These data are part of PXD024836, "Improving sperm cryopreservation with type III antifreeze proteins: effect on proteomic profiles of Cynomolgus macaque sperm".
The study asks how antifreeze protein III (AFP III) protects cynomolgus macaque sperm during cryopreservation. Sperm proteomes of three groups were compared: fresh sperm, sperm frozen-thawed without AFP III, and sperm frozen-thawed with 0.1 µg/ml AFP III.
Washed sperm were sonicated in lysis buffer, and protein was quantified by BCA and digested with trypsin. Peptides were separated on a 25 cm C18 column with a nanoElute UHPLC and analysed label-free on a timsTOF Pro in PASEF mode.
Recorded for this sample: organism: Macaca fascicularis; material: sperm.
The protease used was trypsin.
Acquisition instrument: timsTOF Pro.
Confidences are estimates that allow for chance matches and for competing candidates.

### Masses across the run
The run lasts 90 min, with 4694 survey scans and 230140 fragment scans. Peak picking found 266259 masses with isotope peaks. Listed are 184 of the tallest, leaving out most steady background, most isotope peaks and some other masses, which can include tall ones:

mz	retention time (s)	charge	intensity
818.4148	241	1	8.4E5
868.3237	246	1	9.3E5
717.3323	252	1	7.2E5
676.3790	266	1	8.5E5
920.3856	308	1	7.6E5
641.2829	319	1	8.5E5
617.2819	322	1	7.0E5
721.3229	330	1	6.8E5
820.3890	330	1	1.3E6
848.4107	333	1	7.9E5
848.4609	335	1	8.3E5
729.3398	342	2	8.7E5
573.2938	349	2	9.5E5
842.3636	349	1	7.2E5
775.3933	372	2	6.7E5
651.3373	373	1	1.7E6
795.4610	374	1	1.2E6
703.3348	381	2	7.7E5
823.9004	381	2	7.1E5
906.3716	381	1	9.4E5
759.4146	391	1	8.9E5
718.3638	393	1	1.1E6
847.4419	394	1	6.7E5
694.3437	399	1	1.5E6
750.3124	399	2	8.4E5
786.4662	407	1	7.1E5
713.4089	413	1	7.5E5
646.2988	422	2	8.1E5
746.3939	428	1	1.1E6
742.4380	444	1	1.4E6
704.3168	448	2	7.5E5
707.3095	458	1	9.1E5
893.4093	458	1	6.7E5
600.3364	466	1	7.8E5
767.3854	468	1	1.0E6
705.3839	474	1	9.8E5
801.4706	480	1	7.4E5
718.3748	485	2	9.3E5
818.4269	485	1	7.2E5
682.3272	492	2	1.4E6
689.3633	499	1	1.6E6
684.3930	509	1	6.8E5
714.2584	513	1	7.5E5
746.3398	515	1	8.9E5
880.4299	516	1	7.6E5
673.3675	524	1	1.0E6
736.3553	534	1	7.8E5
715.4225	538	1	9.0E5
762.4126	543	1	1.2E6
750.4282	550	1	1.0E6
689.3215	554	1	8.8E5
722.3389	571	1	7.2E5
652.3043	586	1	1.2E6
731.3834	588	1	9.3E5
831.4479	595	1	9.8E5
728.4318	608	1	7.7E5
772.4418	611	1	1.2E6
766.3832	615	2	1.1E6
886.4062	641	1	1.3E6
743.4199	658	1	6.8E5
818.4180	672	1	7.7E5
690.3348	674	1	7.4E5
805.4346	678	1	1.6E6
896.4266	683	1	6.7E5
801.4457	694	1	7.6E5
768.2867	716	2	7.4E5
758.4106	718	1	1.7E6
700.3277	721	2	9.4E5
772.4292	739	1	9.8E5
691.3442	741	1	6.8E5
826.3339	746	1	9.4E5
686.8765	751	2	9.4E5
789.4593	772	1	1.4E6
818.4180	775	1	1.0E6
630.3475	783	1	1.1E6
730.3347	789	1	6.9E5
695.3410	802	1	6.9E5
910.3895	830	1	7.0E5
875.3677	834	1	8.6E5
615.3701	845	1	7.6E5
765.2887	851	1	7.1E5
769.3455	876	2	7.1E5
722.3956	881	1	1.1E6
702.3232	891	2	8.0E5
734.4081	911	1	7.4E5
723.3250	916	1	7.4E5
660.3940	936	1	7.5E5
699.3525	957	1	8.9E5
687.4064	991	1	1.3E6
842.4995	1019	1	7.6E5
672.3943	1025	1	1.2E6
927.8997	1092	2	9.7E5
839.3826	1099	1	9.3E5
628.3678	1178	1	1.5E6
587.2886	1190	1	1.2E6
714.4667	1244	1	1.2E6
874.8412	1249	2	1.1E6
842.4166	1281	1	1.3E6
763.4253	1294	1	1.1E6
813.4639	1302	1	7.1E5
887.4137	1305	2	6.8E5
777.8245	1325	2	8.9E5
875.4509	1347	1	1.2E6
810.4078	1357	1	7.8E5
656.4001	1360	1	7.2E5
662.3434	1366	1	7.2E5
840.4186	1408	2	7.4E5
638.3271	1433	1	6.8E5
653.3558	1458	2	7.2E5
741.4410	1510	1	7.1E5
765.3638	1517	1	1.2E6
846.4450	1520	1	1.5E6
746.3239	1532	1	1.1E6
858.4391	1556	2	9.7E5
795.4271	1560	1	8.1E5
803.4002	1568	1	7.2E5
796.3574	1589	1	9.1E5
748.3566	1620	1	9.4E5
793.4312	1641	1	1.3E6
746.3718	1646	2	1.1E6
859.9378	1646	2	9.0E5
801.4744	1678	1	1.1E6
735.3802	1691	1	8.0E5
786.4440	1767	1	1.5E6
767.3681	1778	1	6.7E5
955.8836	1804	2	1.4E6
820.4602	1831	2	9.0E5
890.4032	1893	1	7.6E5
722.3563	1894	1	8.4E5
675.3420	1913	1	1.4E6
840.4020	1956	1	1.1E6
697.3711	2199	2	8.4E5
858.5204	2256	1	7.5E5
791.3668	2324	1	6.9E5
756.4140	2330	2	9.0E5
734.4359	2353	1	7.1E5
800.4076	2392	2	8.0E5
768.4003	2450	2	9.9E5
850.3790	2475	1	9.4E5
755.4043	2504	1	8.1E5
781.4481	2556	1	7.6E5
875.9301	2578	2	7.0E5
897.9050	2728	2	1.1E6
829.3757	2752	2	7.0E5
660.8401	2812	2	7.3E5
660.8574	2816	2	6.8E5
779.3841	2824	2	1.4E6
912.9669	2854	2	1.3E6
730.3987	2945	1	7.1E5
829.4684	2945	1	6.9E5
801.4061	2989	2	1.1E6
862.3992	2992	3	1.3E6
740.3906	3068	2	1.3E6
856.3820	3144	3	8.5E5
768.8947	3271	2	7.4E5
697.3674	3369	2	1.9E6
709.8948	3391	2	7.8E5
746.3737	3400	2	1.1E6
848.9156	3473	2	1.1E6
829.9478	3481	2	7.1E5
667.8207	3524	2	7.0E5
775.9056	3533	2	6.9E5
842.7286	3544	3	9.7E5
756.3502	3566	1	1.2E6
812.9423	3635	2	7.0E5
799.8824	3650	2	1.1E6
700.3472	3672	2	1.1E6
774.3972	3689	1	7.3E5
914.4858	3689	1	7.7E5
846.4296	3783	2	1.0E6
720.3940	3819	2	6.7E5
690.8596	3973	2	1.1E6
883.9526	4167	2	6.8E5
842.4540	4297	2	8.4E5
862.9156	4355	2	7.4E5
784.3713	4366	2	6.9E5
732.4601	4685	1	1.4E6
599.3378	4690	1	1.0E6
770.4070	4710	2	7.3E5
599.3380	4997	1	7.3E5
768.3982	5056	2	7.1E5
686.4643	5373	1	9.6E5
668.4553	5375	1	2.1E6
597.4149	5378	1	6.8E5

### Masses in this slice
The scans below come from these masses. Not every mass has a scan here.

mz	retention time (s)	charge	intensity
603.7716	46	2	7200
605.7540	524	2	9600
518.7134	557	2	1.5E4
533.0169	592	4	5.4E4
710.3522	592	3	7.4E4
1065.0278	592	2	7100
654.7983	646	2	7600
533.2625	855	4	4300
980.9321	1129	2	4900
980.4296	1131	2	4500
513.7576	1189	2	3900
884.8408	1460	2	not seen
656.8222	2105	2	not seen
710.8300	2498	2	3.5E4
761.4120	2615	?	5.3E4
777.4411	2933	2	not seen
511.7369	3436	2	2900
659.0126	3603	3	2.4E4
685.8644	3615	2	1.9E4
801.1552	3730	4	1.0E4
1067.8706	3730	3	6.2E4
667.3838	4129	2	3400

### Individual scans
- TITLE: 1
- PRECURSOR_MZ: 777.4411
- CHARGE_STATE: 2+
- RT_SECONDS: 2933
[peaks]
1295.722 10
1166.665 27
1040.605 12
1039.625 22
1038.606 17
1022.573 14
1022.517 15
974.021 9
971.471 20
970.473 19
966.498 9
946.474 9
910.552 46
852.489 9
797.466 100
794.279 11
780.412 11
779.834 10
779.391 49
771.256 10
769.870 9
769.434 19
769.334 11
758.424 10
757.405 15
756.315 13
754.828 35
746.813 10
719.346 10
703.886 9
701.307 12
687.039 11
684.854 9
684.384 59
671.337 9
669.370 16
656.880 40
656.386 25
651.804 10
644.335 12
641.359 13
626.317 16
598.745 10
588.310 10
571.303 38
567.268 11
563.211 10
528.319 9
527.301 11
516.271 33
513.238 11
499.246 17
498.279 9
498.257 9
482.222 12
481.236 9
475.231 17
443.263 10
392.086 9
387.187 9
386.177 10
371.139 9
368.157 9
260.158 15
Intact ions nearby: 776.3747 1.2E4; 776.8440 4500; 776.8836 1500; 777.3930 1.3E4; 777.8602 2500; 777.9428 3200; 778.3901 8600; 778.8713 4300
Annotation:
- 797.466: b7
- 684.384: b6
- 910.552: b8
- 571.303: b5
- 516.271: y4
- 1166.665: b10
- 656.386: a6
- 499.246: y4-NH3
- 1038.606: b9
- 260.158: y2
- 757.405: y6
- 644.335: y5
- 513.238: int. QQQQ
Best hit: LKAEELLLQQQQL
Confidence: 99%

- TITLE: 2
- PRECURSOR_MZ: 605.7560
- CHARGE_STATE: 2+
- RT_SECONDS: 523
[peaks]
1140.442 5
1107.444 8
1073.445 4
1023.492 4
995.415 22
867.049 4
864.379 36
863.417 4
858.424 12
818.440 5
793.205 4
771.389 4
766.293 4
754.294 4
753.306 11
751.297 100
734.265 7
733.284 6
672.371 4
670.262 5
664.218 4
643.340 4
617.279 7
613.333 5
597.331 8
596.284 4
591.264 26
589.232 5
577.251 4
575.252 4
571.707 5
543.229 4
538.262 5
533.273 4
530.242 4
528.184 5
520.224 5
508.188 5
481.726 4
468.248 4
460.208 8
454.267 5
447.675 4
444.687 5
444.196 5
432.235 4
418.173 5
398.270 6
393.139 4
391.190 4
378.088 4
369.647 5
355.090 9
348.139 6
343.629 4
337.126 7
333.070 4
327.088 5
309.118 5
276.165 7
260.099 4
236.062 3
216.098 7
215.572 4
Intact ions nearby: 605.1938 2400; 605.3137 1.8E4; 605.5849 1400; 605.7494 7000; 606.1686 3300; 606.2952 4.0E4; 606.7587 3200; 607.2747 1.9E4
Annotation:
- 751.297: y6
- 864.379: y7
- 591.264: y5
- 995.415: y8
- 216.098: b2
- 276.165: y2
- 734.265: y6-NH3
- 733.284: y6-H2O
- 520.224: y4
- 391.190: y3
Best hit: SQMIC(cam)AEDTR
Confidence: 99%

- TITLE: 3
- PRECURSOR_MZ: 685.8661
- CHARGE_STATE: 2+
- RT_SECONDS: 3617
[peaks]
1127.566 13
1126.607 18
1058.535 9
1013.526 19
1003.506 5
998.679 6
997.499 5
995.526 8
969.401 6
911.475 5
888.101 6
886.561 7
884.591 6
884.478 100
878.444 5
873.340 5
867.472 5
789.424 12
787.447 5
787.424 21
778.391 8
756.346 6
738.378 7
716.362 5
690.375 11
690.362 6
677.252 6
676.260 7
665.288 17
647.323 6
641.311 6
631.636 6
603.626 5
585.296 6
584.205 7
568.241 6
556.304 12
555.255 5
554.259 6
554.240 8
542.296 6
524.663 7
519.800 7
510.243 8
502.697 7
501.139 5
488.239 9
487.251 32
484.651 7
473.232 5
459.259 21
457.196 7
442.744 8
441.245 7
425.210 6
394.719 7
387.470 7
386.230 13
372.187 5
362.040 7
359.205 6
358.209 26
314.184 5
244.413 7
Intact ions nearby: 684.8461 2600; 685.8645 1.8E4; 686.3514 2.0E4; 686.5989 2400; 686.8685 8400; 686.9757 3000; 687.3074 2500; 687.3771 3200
Annotation:
- 884.478: y8
- 487.251: b4
- 358.209: b3
- 459.259: a4
- 787.424: y7
- 1013.526: y9
- 1126.607: y10
- 690.375: y6
- 442.744: y8(2+)
- 554.259: int. PPPFD
- 473.232: int. PFDL
Best hit: PFIEPPPFDLAK
Confidence: 90%

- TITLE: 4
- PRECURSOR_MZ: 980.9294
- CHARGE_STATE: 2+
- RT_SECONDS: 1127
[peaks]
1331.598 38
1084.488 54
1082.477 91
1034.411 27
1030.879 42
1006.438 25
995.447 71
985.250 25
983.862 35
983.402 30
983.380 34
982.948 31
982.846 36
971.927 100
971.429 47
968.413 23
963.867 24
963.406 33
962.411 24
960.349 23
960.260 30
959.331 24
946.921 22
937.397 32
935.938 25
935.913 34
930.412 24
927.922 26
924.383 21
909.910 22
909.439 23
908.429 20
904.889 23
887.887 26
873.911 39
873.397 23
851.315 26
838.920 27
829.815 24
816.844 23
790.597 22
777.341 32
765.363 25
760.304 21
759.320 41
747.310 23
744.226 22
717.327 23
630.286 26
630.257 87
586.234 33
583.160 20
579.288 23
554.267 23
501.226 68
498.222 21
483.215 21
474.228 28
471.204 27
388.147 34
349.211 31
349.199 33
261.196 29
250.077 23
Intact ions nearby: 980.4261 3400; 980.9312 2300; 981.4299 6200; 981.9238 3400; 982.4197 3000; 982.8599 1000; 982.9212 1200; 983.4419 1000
Annotation: nothing assigned
Best hit: unidentified

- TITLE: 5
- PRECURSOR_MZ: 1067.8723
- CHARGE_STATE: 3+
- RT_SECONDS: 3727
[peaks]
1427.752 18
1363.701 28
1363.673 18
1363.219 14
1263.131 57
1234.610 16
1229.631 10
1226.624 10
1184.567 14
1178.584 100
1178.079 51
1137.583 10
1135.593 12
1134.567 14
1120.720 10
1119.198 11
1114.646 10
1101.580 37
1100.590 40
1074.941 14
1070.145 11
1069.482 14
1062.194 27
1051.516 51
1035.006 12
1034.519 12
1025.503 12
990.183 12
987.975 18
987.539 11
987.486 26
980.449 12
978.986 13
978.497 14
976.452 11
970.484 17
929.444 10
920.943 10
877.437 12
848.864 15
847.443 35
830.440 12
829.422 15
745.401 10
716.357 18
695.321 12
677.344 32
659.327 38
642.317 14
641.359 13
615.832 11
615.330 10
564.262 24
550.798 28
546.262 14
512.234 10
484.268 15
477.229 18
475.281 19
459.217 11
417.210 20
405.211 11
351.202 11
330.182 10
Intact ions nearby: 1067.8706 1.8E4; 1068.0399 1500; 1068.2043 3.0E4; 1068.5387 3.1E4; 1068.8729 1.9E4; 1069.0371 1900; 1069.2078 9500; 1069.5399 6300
Annotation:
- 1178.584: y22(2+) M+1
- 1263.131: y24(2+)
- 1178.079: y22(2+)
- 1051.516: b20(2+)
- 1100.590: y10
- 659.327: b6-H2O
- 847.443: b8
- 677.344: b6
- 550.798: y10(2+)
- 1363.701: b13
- 1062.194: prec-NH3(3+)
- 987.486: b19(2+)
- 564.262: b5
- 475.281: y4
- 716.357: b7-H2O
- 477.229: b4
- 970.484: y18(2+)
- 1234.610: b24-H2O(2+)
- 1134.567: y21(2+)
- 1184.567: b23-NH3(2+)
- 546.262: b5-H2O
- 978.497: b19-H2O(2+)
- 978.986: b19-NH3(2+)
- 1034.519: y19(2+)
- 1025.503: y19-H2O(2+)
- 459.217: b4-H2O
- 929.444: b18-NH3(2+)
- 330.182: b3-H2O
Best hit: FSLESLGISSLQTSEHGTVQPGETIQSQIK
Confidence: 90%

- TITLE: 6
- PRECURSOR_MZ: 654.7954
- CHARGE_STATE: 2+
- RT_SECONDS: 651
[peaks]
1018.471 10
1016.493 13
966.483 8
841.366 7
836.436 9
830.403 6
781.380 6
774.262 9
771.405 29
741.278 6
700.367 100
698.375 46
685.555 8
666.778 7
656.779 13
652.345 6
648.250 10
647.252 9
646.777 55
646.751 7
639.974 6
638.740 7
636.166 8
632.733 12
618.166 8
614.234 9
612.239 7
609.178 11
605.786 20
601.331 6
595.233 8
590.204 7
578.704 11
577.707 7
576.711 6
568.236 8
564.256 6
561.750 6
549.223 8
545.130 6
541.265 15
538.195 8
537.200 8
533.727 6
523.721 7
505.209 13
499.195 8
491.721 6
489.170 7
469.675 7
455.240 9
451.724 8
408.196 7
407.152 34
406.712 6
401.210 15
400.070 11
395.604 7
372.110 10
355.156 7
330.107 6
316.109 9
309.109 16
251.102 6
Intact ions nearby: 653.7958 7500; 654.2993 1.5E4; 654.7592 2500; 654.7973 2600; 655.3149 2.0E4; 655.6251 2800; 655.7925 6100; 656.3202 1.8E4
Annotation:
- 700.367: y6
- 407.152: b3
- 771.405: y7
- 1016.493: y9
- 538.195: b4
- 451.724: y8(2+)
- 355.156: int. APGE
- 564.256: y10-H2O(2+)
Best hit: YENMAPGENKR
Confidence: 65%

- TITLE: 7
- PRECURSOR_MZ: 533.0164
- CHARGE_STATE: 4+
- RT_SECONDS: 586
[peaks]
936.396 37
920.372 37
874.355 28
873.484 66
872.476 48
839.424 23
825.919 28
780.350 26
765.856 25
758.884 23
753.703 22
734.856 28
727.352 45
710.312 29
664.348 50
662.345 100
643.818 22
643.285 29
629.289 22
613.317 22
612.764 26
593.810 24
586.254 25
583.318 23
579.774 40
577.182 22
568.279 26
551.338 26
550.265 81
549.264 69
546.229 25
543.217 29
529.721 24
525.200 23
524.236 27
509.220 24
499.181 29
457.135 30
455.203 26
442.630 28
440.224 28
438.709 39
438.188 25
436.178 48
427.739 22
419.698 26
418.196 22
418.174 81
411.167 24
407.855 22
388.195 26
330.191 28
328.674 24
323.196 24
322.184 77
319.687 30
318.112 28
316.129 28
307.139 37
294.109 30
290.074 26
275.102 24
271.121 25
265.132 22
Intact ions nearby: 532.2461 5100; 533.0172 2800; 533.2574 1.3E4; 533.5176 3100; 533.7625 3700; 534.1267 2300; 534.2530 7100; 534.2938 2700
Annotation:
- 662.345: y5
- 418.174: y3-H2O
- 322.184: b3
- 549.264: y4
- 436.178: y3
- 872.476: y7
- 727.352: b6
- 307.139: y2
- 710.312: b6-NH3
- 419.698: b7-NH3(2+)
- 758.884: y12(2+)
- 427.739: y7-H2O(2+)
- 613.317: b5
- 629.289: b10(2+)
Best hit: ALHQYNQQHHPLLLEC(cam)K
Confidence: 99%

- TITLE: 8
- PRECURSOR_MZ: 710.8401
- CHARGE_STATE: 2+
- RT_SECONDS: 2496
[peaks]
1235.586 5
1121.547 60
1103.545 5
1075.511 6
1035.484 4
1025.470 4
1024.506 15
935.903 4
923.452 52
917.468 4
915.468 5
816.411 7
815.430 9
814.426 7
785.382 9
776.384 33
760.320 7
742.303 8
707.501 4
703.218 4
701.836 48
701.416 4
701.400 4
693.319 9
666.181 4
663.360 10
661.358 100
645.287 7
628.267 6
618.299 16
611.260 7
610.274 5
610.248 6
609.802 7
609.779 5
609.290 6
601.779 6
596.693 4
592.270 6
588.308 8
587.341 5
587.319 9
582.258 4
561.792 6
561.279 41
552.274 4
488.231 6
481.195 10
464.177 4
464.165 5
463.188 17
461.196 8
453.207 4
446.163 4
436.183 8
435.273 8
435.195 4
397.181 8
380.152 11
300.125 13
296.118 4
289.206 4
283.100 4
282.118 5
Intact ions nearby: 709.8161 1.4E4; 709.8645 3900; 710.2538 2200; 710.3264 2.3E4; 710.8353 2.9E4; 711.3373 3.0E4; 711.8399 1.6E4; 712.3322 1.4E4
Annotation:
- 661.358: y5
- 1121.547: y9
- 923.452: y7
- 701.836: prec-H2O(2+)
- 561.279: y9(2+)
- 776.384: y6
- 618.299: y10(2+)
- 1024.506: y8
- 300.125: b3
- 380.152: b4-NH3
- 481.195: b5-NH3
- 742.303: b7-H2O
- 397.181: b4
- 435.273: y3
- 461.196: int. PTFD
- 760.320: b7
- 645.287: b6
- 628.267: b6-NH3
- 609.290: y10-H2O(2+)
- 1235.586: y10
- 1103.545: y9-H2O
- 609.779: y10-NH3(2+)
- 282.118: b3-H2O
- 283.100: b3-NH3
- 552.274: y9-H2O(2+)
Best hit: QGNPTFDPEFIR
Confidence: 99%

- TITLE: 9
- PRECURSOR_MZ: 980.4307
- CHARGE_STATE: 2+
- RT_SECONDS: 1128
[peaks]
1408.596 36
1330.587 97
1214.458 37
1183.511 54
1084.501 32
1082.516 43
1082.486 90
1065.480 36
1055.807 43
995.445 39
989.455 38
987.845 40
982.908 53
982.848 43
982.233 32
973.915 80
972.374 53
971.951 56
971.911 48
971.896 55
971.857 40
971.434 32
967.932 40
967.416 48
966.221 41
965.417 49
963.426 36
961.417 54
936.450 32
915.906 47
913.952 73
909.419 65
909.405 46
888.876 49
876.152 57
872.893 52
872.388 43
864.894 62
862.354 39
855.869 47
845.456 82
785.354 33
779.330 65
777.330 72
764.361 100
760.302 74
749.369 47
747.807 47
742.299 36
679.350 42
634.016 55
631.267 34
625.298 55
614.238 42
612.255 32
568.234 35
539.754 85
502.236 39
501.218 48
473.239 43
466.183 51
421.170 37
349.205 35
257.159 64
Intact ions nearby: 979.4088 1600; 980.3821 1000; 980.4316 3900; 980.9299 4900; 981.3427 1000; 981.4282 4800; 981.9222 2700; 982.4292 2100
Annotation:
- 764.361: y7
- 1330.587: y13
- 1082.486: y11
- 760.302: b7-NH3
- 777.330: b7
- 1183.511: y12
- 872.893: y17(2+) M+1
- 965.417: b9
- 501.218: b5
- 971.911: prec-NH3(2+)
- 872.388: y17(2+)
- 995.445: y10
- 1065.480: y11-NH3
- 349.205: y3
- 971.434: prec-H2O(2+)
- 612.255: b6-H2O
Best hit: SENGLEFTSSGSANTETTK
Confidence: 90%

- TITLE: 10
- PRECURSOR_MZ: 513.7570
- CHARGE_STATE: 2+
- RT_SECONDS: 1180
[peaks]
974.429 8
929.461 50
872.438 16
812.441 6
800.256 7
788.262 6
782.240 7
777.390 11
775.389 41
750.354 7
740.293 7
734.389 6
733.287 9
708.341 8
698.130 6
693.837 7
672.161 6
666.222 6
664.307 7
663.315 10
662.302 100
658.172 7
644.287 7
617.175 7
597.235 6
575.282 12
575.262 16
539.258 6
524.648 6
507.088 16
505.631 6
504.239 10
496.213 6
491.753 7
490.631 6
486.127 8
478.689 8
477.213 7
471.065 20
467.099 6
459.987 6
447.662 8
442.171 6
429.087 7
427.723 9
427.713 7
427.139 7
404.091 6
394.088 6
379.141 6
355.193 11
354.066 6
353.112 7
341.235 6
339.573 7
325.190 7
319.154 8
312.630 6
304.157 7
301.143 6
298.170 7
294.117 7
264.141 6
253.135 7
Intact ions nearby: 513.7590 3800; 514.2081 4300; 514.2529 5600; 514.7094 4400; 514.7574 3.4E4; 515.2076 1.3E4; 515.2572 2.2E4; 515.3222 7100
Annotation:
- 662.302: y6
- 929.461: y9
- 775.389: y7
- 872.438: y8
- 575.282: y5
- 355.193: int. GPLS
- 504.239: y4
- 427.723: y8-H2O(2+)
- 304.157: y2
- 644.287: y6-H2O
Best hit: PGPLSAAEER
Confidence: 99%

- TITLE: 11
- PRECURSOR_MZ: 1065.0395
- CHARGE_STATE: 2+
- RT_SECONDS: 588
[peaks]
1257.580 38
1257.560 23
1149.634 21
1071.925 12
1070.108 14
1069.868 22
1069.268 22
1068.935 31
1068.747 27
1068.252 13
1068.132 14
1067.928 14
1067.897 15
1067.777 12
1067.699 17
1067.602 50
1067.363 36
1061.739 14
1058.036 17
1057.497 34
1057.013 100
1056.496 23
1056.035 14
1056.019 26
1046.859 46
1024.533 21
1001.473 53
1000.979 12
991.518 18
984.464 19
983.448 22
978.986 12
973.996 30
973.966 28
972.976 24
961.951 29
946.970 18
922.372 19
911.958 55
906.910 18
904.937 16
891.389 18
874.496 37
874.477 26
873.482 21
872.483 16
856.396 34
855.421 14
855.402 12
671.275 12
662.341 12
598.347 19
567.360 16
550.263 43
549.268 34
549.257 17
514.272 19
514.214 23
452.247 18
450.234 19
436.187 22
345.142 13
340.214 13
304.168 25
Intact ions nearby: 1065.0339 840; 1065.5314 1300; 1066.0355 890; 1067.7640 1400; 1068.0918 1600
Same neutral mass as scan 7, in a different charge state and at about the same time. The peaks in common include that scan's y3, y4, y5 and y7.
Annotation:
- 911.958: b15(2+)
- 1257.580: b10
- 549.268: y4
- 972.976: y15(2+)
- 983.448: b8
- 436.187: y3
- 991.518: y8-H2O
- 872.483: y7
- 1056.035: prec-H2O(2+)
- 662.341: y5
- 855.402: b7
Best hit: ALHQYNQQHHPLLLEC(cam)K
Confidence: 90%

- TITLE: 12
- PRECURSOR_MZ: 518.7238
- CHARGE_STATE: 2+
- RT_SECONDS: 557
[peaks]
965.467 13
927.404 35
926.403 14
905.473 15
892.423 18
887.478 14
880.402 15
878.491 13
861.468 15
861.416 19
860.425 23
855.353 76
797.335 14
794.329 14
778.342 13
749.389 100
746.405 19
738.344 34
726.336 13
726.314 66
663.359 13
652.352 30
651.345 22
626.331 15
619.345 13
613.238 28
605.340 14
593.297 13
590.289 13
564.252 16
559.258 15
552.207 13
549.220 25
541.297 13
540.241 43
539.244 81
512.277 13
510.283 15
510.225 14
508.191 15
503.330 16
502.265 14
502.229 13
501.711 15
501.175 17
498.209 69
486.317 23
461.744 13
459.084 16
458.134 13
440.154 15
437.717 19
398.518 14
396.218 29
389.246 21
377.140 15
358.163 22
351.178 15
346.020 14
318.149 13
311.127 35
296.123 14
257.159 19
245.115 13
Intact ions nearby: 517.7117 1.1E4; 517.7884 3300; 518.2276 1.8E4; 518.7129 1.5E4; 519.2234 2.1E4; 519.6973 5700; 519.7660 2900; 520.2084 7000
Annotation: nothing assigned
Best hit: no reliable match

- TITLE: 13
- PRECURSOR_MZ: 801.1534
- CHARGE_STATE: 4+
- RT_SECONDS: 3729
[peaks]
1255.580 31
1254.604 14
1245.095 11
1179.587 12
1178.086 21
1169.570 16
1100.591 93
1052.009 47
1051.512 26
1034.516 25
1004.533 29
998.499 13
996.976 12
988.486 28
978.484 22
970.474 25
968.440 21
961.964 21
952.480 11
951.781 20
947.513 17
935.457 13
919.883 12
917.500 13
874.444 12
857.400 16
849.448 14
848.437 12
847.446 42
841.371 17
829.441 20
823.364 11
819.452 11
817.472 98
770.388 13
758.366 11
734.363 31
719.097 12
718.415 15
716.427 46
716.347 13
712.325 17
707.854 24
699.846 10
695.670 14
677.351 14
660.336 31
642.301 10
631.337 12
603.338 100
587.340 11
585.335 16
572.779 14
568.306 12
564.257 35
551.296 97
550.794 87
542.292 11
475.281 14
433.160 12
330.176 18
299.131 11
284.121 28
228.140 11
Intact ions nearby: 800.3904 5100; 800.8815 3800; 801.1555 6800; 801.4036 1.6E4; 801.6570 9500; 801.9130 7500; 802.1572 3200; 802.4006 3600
The same neutral mass as scan 5, in a different charge state and at about the same time. Recurring here: scan 5's b8, b20(2+), y4, y10, y10(2+), y18(2+), y19(2+) and y22(2+).
Annotation:
- 603.338: y5
- 817.472: y7
- 551.296: y10(2+) M+1
- 1100.591: y10
- 550.794: y10(2+)
- 1052.009: b20(2+) M+1
- 716.427: y6
- 847.446: b8
- 564.257: b5
- 734.363: b7
- 284.121: int. PGE
- 1051.512: b20(2+)
- 970.474: y18(2+)
- 1034.516: y19(2+)
- 978.484: b19-H2O(2+)
- 1178.086: y22(2+)
- 961.964: y18-NH3(2+)
- 829.441: b8-H2O
- 330.176: b3-H2O
- 1169.570: y22-NH3(2+)
- 585.335: y5-H2O
- 1254.604: y24-NH3(2+)
- 677.351: b6
- 475.281: y4
- 716.347: b7-H2O
- 819.452: a8
- 542.292: y10-NH3(2+)
Best hit: FSLESLGISSLQTSEHGTVQPGETIQSQIK
Confidence: 90%

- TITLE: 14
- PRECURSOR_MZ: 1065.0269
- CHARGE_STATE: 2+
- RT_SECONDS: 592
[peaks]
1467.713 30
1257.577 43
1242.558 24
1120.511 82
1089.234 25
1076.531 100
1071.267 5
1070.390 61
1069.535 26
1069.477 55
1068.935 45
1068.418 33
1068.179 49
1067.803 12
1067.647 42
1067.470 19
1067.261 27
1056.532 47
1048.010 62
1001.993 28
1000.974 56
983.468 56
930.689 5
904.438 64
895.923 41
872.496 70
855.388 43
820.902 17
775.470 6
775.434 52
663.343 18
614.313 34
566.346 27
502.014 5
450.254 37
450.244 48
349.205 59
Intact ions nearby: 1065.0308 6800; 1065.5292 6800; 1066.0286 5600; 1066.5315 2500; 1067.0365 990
The same precursor as scan 11 and at about the same time. Recurring here: scan 11's b8, b10 and y7.
Annotation:
- 1120.511: b9
- 872.496: y7
- 904.438: y14(2+)
- 983.468: b8
- 775.434: y6
- 450.244: b4
- 1056.532: prec-NH3(2+)
- 1257.577: b10
- 895.923: y14-NH3(2+)
- 1467.713: b12
Best hit: ALHQYNQQHHPLLLEC(cam)K
Confidence: 90%

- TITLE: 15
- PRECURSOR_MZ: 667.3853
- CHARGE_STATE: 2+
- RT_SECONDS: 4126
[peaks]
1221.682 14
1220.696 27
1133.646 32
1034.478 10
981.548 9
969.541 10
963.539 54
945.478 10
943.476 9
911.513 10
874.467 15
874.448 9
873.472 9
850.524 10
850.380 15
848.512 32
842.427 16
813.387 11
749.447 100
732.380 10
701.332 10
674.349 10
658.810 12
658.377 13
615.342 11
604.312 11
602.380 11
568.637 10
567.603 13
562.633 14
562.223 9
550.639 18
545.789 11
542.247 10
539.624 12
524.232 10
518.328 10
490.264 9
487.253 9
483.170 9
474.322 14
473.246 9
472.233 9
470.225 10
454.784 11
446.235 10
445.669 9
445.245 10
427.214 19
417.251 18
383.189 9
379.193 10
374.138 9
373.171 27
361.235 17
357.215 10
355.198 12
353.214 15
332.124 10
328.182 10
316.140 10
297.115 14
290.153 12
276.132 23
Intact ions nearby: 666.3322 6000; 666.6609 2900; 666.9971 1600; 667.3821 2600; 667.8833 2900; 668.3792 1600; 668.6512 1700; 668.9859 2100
Annotation:
- 749.447: y6
- 963.539: y8
- 848.512: y7
- 1133.646: y10
- 842.427: b8-H2O
- 353.214: b4-H2O
- 474.322: y4
- 658.377: prec-H2O(2+)
- 602.380: y5
- 732.380: b7
- 328.182: int. LDV
Best hit: ISGLDVFQITLK
Confidence: 99%

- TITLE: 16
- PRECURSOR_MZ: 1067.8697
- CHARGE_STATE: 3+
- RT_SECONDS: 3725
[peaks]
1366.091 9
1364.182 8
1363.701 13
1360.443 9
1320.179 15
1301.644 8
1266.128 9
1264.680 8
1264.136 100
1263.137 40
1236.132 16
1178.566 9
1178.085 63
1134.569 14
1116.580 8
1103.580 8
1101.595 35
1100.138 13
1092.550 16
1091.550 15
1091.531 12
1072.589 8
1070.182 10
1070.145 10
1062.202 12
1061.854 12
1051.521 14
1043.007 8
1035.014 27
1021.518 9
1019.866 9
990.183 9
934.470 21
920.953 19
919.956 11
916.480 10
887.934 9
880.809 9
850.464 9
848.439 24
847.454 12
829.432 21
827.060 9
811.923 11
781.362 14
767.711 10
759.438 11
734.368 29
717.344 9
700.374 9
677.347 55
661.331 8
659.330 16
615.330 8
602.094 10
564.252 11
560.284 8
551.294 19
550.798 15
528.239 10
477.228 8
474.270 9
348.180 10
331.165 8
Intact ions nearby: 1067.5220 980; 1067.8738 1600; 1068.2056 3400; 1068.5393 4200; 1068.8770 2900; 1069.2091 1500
Same neutral mass as scan 13, in a different charge state and at about the same time. The peaks in common include that scan's b6, b7, b8, b20(2+), y10(2+) and y22(2+).
Annotation:
- 1178.085: y22(2+)
- 677.347: b6
- 1263.137: y24(2+)
- 734.368: b7
- 934.470: b9
- 829.432: b8-H2O
- 659.330: b6-H2O
- 550.798: y10(2+)
- 1051.521: b20(2+)
- 1134.569: y21(2+)
- 1363.701: b13
- 1091.531: b21-NH3(2+)
- 847.454: b8
- 1062.202: prec-NH3(3+)
- 811.923: y15(2+)
- 919.956: y17(2+)
- 916.480: b9-H2O
- 1021.518: b10
- 477.228: b4
- 1043.007: b20-NH3(2+)
- 1364.182: b26(2+)
- 1116.580: b11-H2O
Best hit: FSLESLGISSLQTSEHGTVQPGETIQSQIK
Confidence: 90%

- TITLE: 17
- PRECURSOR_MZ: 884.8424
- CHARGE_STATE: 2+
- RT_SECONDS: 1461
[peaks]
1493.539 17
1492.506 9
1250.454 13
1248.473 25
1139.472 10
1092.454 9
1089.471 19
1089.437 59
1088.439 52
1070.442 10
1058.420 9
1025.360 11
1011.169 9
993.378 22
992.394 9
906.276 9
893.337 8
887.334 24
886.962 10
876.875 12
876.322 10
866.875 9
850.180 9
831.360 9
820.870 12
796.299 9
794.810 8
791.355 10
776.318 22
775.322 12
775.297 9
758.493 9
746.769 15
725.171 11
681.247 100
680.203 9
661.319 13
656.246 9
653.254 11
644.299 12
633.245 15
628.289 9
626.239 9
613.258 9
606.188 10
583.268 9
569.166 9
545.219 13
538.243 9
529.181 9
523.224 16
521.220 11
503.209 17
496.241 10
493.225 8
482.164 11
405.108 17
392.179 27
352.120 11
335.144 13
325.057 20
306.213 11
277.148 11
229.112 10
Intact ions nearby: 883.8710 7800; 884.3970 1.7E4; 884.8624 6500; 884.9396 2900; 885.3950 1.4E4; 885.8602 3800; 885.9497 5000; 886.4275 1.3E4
Annotation:
- 681.247: b5
- 1089.437: y8 M+1
- 1088.439: y8
- 392.179: b3
- 1248.473: y9
- 887.334: y6-NH3
- 405.108: int. DEC(cam)
- 503.209: b4-H2O
- 746.769: y11(2+)
- 335.144: y2
- 775.322: y5
- 277.148: b2
- 653.254: a5
- 521.220: b4
- 876.322: prec-NH3(2+)
- 1070.442: y8-H2O
- 1492.506: y11
- 493.225: a4
- 794.810: y12-NH3(2+)
Best hit: YIDEC(cam)PSEYYNC(cam)R
Confidence: 99%

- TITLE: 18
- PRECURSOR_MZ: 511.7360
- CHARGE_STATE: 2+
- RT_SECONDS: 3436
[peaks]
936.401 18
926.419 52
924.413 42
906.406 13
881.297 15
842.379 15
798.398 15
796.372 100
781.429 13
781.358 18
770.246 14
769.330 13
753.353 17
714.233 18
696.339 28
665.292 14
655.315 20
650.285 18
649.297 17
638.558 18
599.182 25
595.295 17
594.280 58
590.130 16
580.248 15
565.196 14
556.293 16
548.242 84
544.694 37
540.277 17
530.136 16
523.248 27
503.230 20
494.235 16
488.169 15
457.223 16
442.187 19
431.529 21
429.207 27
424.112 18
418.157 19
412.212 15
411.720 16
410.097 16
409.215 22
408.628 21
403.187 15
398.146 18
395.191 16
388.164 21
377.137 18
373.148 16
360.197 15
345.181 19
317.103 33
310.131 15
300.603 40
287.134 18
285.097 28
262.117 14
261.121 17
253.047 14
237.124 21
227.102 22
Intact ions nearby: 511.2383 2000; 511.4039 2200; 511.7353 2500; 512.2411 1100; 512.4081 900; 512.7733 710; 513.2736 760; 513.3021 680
Annotation:
- 796.372: y7
- 594.280: y5
- 523.248: y4
- 409.215: y3
- 227.102: b2
- 503.230: prec-NH3(2+)
Best hit: PETTANFDK
Confidence: 95%

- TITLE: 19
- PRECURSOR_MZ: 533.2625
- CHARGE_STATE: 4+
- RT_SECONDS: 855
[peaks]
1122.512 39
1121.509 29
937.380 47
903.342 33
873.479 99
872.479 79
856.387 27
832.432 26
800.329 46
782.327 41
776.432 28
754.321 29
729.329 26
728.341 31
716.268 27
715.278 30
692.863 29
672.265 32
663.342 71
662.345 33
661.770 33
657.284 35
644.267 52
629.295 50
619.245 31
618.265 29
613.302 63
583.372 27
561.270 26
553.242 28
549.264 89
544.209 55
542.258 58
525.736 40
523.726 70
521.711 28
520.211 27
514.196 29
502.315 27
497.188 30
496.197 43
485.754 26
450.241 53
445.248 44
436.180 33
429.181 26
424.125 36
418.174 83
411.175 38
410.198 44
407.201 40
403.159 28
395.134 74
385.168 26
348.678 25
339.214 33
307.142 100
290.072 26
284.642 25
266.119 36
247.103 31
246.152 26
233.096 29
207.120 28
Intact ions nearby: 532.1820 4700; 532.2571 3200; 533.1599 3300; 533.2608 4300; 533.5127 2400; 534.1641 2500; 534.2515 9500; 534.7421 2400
Relative to scan 11, the neutral mass is about 0.96 Da heavier. Shared peaks include that scan's y3, y4, y5 and y7.
Annotation:
- 307.142: y2
- 549.264: y4
- 418.174: y3-H2O
- 872.479: y7
- 613.302: b5
- 544.209: int. HQYN(deam)
- 450.241: b4
- 1122.512: b9 M+1
- 436.180: y3
- 662.345: y5
- 728.341: b6
- 692.863: y11-H2O(2+)
- 1121.509: b9
- 403.159: int. LEC(cam)
- 856.387: b7
- 429.181: int. HQY
Best hit: ALHQYN(deam)QQHHPLLLEC(cam)K
Confidence: 85%
Other candidates: ALHQYNQ(deam)QHHPLLLEC(cam)K (10%)

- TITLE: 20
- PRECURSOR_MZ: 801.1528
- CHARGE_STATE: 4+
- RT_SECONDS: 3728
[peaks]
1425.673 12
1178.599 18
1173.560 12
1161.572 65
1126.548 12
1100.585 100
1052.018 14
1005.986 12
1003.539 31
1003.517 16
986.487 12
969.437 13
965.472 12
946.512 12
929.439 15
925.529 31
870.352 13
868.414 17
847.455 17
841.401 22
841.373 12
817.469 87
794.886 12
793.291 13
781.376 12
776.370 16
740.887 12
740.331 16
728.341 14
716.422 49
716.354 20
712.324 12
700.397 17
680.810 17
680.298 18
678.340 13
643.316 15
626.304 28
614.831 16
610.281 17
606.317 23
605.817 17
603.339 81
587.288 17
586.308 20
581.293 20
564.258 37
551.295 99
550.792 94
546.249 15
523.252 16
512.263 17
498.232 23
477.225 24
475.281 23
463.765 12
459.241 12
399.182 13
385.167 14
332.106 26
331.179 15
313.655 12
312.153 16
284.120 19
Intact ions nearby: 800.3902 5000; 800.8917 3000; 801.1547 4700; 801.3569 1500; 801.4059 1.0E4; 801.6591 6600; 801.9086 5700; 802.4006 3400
The same precursor as scan 13 and at about the same time. Shared peaks include that scan's b5, b8, y4, y5, y6, y7, y10 and y10(2+).
Annotation:
- 1100.585: y10
- 551.295: y10(2+) M+1
- 550.792: y10(2+)
- 817.469: y7
- 603.339: y5
- 716.422: y6
- 564.258: b5
- 1003.539: y9
- 626.304: int. PGETIQ
- 477.225: b4
- 606.317: y11-NH3(2+)
- 475.281: y4
- 716.354: b7-H2O
- 586.308: y5-NH3
- 284.120: int. PGE
- 847.455: b8
- 605.817: y11-H2O(2+)
- 1003.517: b10-H2O
- 614.831: y11(2+)
- 929.439: b18-NH3(2+)
- 546.249: b5-H2O
- 385.167: int. PGET
- 946.512: y8
- 986.487: y9-NH3
Best hit: FSLESLGISSLQTSEHGTVQPGETIQSQIK
Confidence: 90%

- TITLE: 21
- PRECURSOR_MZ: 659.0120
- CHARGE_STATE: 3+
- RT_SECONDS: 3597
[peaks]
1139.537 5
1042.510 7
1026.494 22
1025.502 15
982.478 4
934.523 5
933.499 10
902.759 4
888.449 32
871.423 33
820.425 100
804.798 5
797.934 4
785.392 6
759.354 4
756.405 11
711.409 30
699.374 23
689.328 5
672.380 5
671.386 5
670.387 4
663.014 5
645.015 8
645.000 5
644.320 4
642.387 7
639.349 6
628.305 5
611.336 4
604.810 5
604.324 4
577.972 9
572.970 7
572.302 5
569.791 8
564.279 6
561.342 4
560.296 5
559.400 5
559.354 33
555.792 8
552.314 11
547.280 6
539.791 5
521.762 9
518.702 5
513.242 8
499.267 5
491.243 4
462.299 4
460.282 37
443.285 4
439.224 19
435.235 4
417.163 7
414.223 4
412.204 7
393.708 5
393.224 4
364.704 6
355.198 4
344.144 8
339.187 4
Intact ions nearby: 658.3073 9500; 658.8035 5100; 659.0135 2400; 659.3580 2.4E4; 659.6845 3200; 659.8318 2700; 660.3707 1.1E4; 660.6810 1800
Annotation:
- 820.425: y7
- 460.282: y4
- 559.354: y5
- 871.423: b8
- 699.374: b6
- 439.224: b4
- 1025.502: b9-NH3
- 552.314: b5
- 756.405: b7
- 933.499: y8
- 521.762: b9(2+)
- 569.791: b10-NH3(2+)
- 513.242: b9-NH3(2+)
- 1042.510: b9
- 642.387: y6-H2O
- 785.392: b14-NH3(2+)
Best hit: SLHTLFGDK(carb)LC(cam)TVATLR
Confidence: 90%

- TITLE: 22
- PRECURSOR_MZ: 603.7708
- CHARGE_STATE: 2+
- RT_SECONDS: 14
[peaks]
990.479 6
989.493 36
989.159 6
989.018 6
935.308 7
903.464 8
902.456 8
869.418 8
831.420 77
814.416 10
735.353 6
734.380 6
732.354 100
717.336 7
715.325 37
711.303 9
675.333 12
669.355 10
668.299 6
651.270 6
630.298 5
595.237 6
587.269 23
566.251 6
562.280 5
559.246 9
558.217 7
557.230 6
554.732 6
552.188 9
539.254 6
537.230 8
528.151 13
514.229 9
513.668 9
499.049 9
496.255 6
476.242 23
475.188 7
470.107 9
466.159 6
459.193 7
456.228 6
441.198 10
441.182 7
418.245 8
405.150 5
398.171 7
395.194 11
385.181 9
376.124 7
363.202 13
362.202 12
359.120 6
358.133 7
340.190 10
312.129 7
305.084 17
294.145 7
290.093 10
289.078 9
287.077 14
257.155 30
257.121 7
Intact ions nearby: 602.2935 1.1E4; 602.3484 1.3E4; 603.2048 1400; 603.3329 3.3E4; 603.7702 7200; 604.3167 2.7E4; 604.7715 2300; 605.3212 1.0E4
Annotation:
- 732.354: y7
- 831.420: y8
- 715.325: y7-NH3
- 989.493: y10
- 257.155: y2-H2O
- 476.242: y4
- 587.269: y5-NH3
- 305.084: b3
- 287.077: b3-H2O
- 362.202: y3
- 675.333: y6
- 903.464: y9 M+1
- 902.456: y9
- 475.188: b5
- 376.124: b4
- 257.121: int. GAQ
- 566.251: y11-H2O(2+)
Best hit: GC(cam)SAVGAQNSQK
Confidence: 99%

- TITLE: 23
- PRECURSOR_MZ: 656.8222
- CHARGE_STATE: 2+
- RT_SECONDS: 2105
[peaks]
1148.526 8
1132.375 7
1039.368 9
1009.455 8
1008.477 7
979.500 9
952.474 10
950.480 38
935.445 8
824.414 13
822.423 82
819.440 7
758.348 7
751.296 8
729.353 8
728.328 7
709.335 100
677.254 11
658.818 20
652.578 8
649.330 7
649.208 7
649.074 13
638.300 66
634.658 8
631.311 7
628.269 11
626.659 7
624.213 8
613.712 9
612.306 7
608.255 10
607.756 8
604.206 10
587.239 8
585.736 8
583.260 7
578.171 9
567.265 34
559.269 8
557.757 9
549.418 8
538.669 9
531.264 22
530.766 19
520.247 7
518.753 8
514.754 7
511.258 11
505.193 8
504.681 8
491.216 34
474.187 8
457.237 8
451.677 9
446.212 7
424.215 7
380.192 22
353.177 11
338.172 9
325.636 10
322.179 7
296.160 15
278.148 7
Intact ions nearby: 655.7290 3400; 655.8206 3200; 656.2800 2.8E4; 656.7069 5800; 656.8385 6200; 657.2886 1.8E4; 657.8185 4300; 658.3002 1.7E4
Annotation:
- 709.335: y7
- 822.423: y8
- 638.300: y6
- 950.480: y9
- 567.265: y5
- 491.216: b4
- 531.264: y10-NH3(2+)
- 729.353: b7-NH3
- 474.187: b4-NH3
- 1148.526: y11-NH3
- 457.237: int. SQQL
- 322.179: y2
Best hit: FSQQLAAGGMFR
Confidence: 90%

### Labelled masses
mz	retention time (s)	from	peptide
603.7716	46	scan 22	GC(cam)SAVGAQNSQK
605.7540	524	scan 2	SQMIC(cam)AEDTR
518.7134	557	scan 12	no label
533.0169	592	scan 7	ALHQYNQQHHPLLLEC(cam)K
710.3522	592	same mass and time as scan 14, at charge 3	ALHQYNQQHHPLLLEC(cam)K
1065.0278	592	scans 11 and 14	ALHQYNQQHHPLLLEC(cam)K
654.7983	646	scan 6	YENMAPGENKR (uncertain)
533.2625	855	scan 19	ALHQYN(deam)QQHHPLLLEC(cam)K (site uncertain)
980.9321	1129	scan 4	no label
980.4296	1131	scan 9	SENGLEFTSSGSANTETTK
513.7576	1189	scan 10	PGPLSAAEER
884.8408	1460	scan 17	YIDEC(cam)PSEYYNC(cam)R
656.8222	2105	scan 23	FSQQLAAGGMFR
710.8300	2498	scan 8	QGNPTFDPEFIR
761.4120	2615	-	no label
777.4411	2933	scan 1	LKAEELLLQQQQL
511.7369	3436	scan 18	PETTANFDK
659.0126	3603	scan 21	SLHTLFGDK(carb)LC(cam)TVATLR
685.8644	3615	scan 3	PFIEPPPFDLAK
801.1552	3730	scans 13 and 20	FSLESLGISSLQTSEHGTVQPGETIQSQIK
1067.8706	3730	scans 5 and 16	FSLESLGISSLQTSEHGTVQPGETIQSQIK
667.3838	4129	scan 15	ISGLDVFQITLK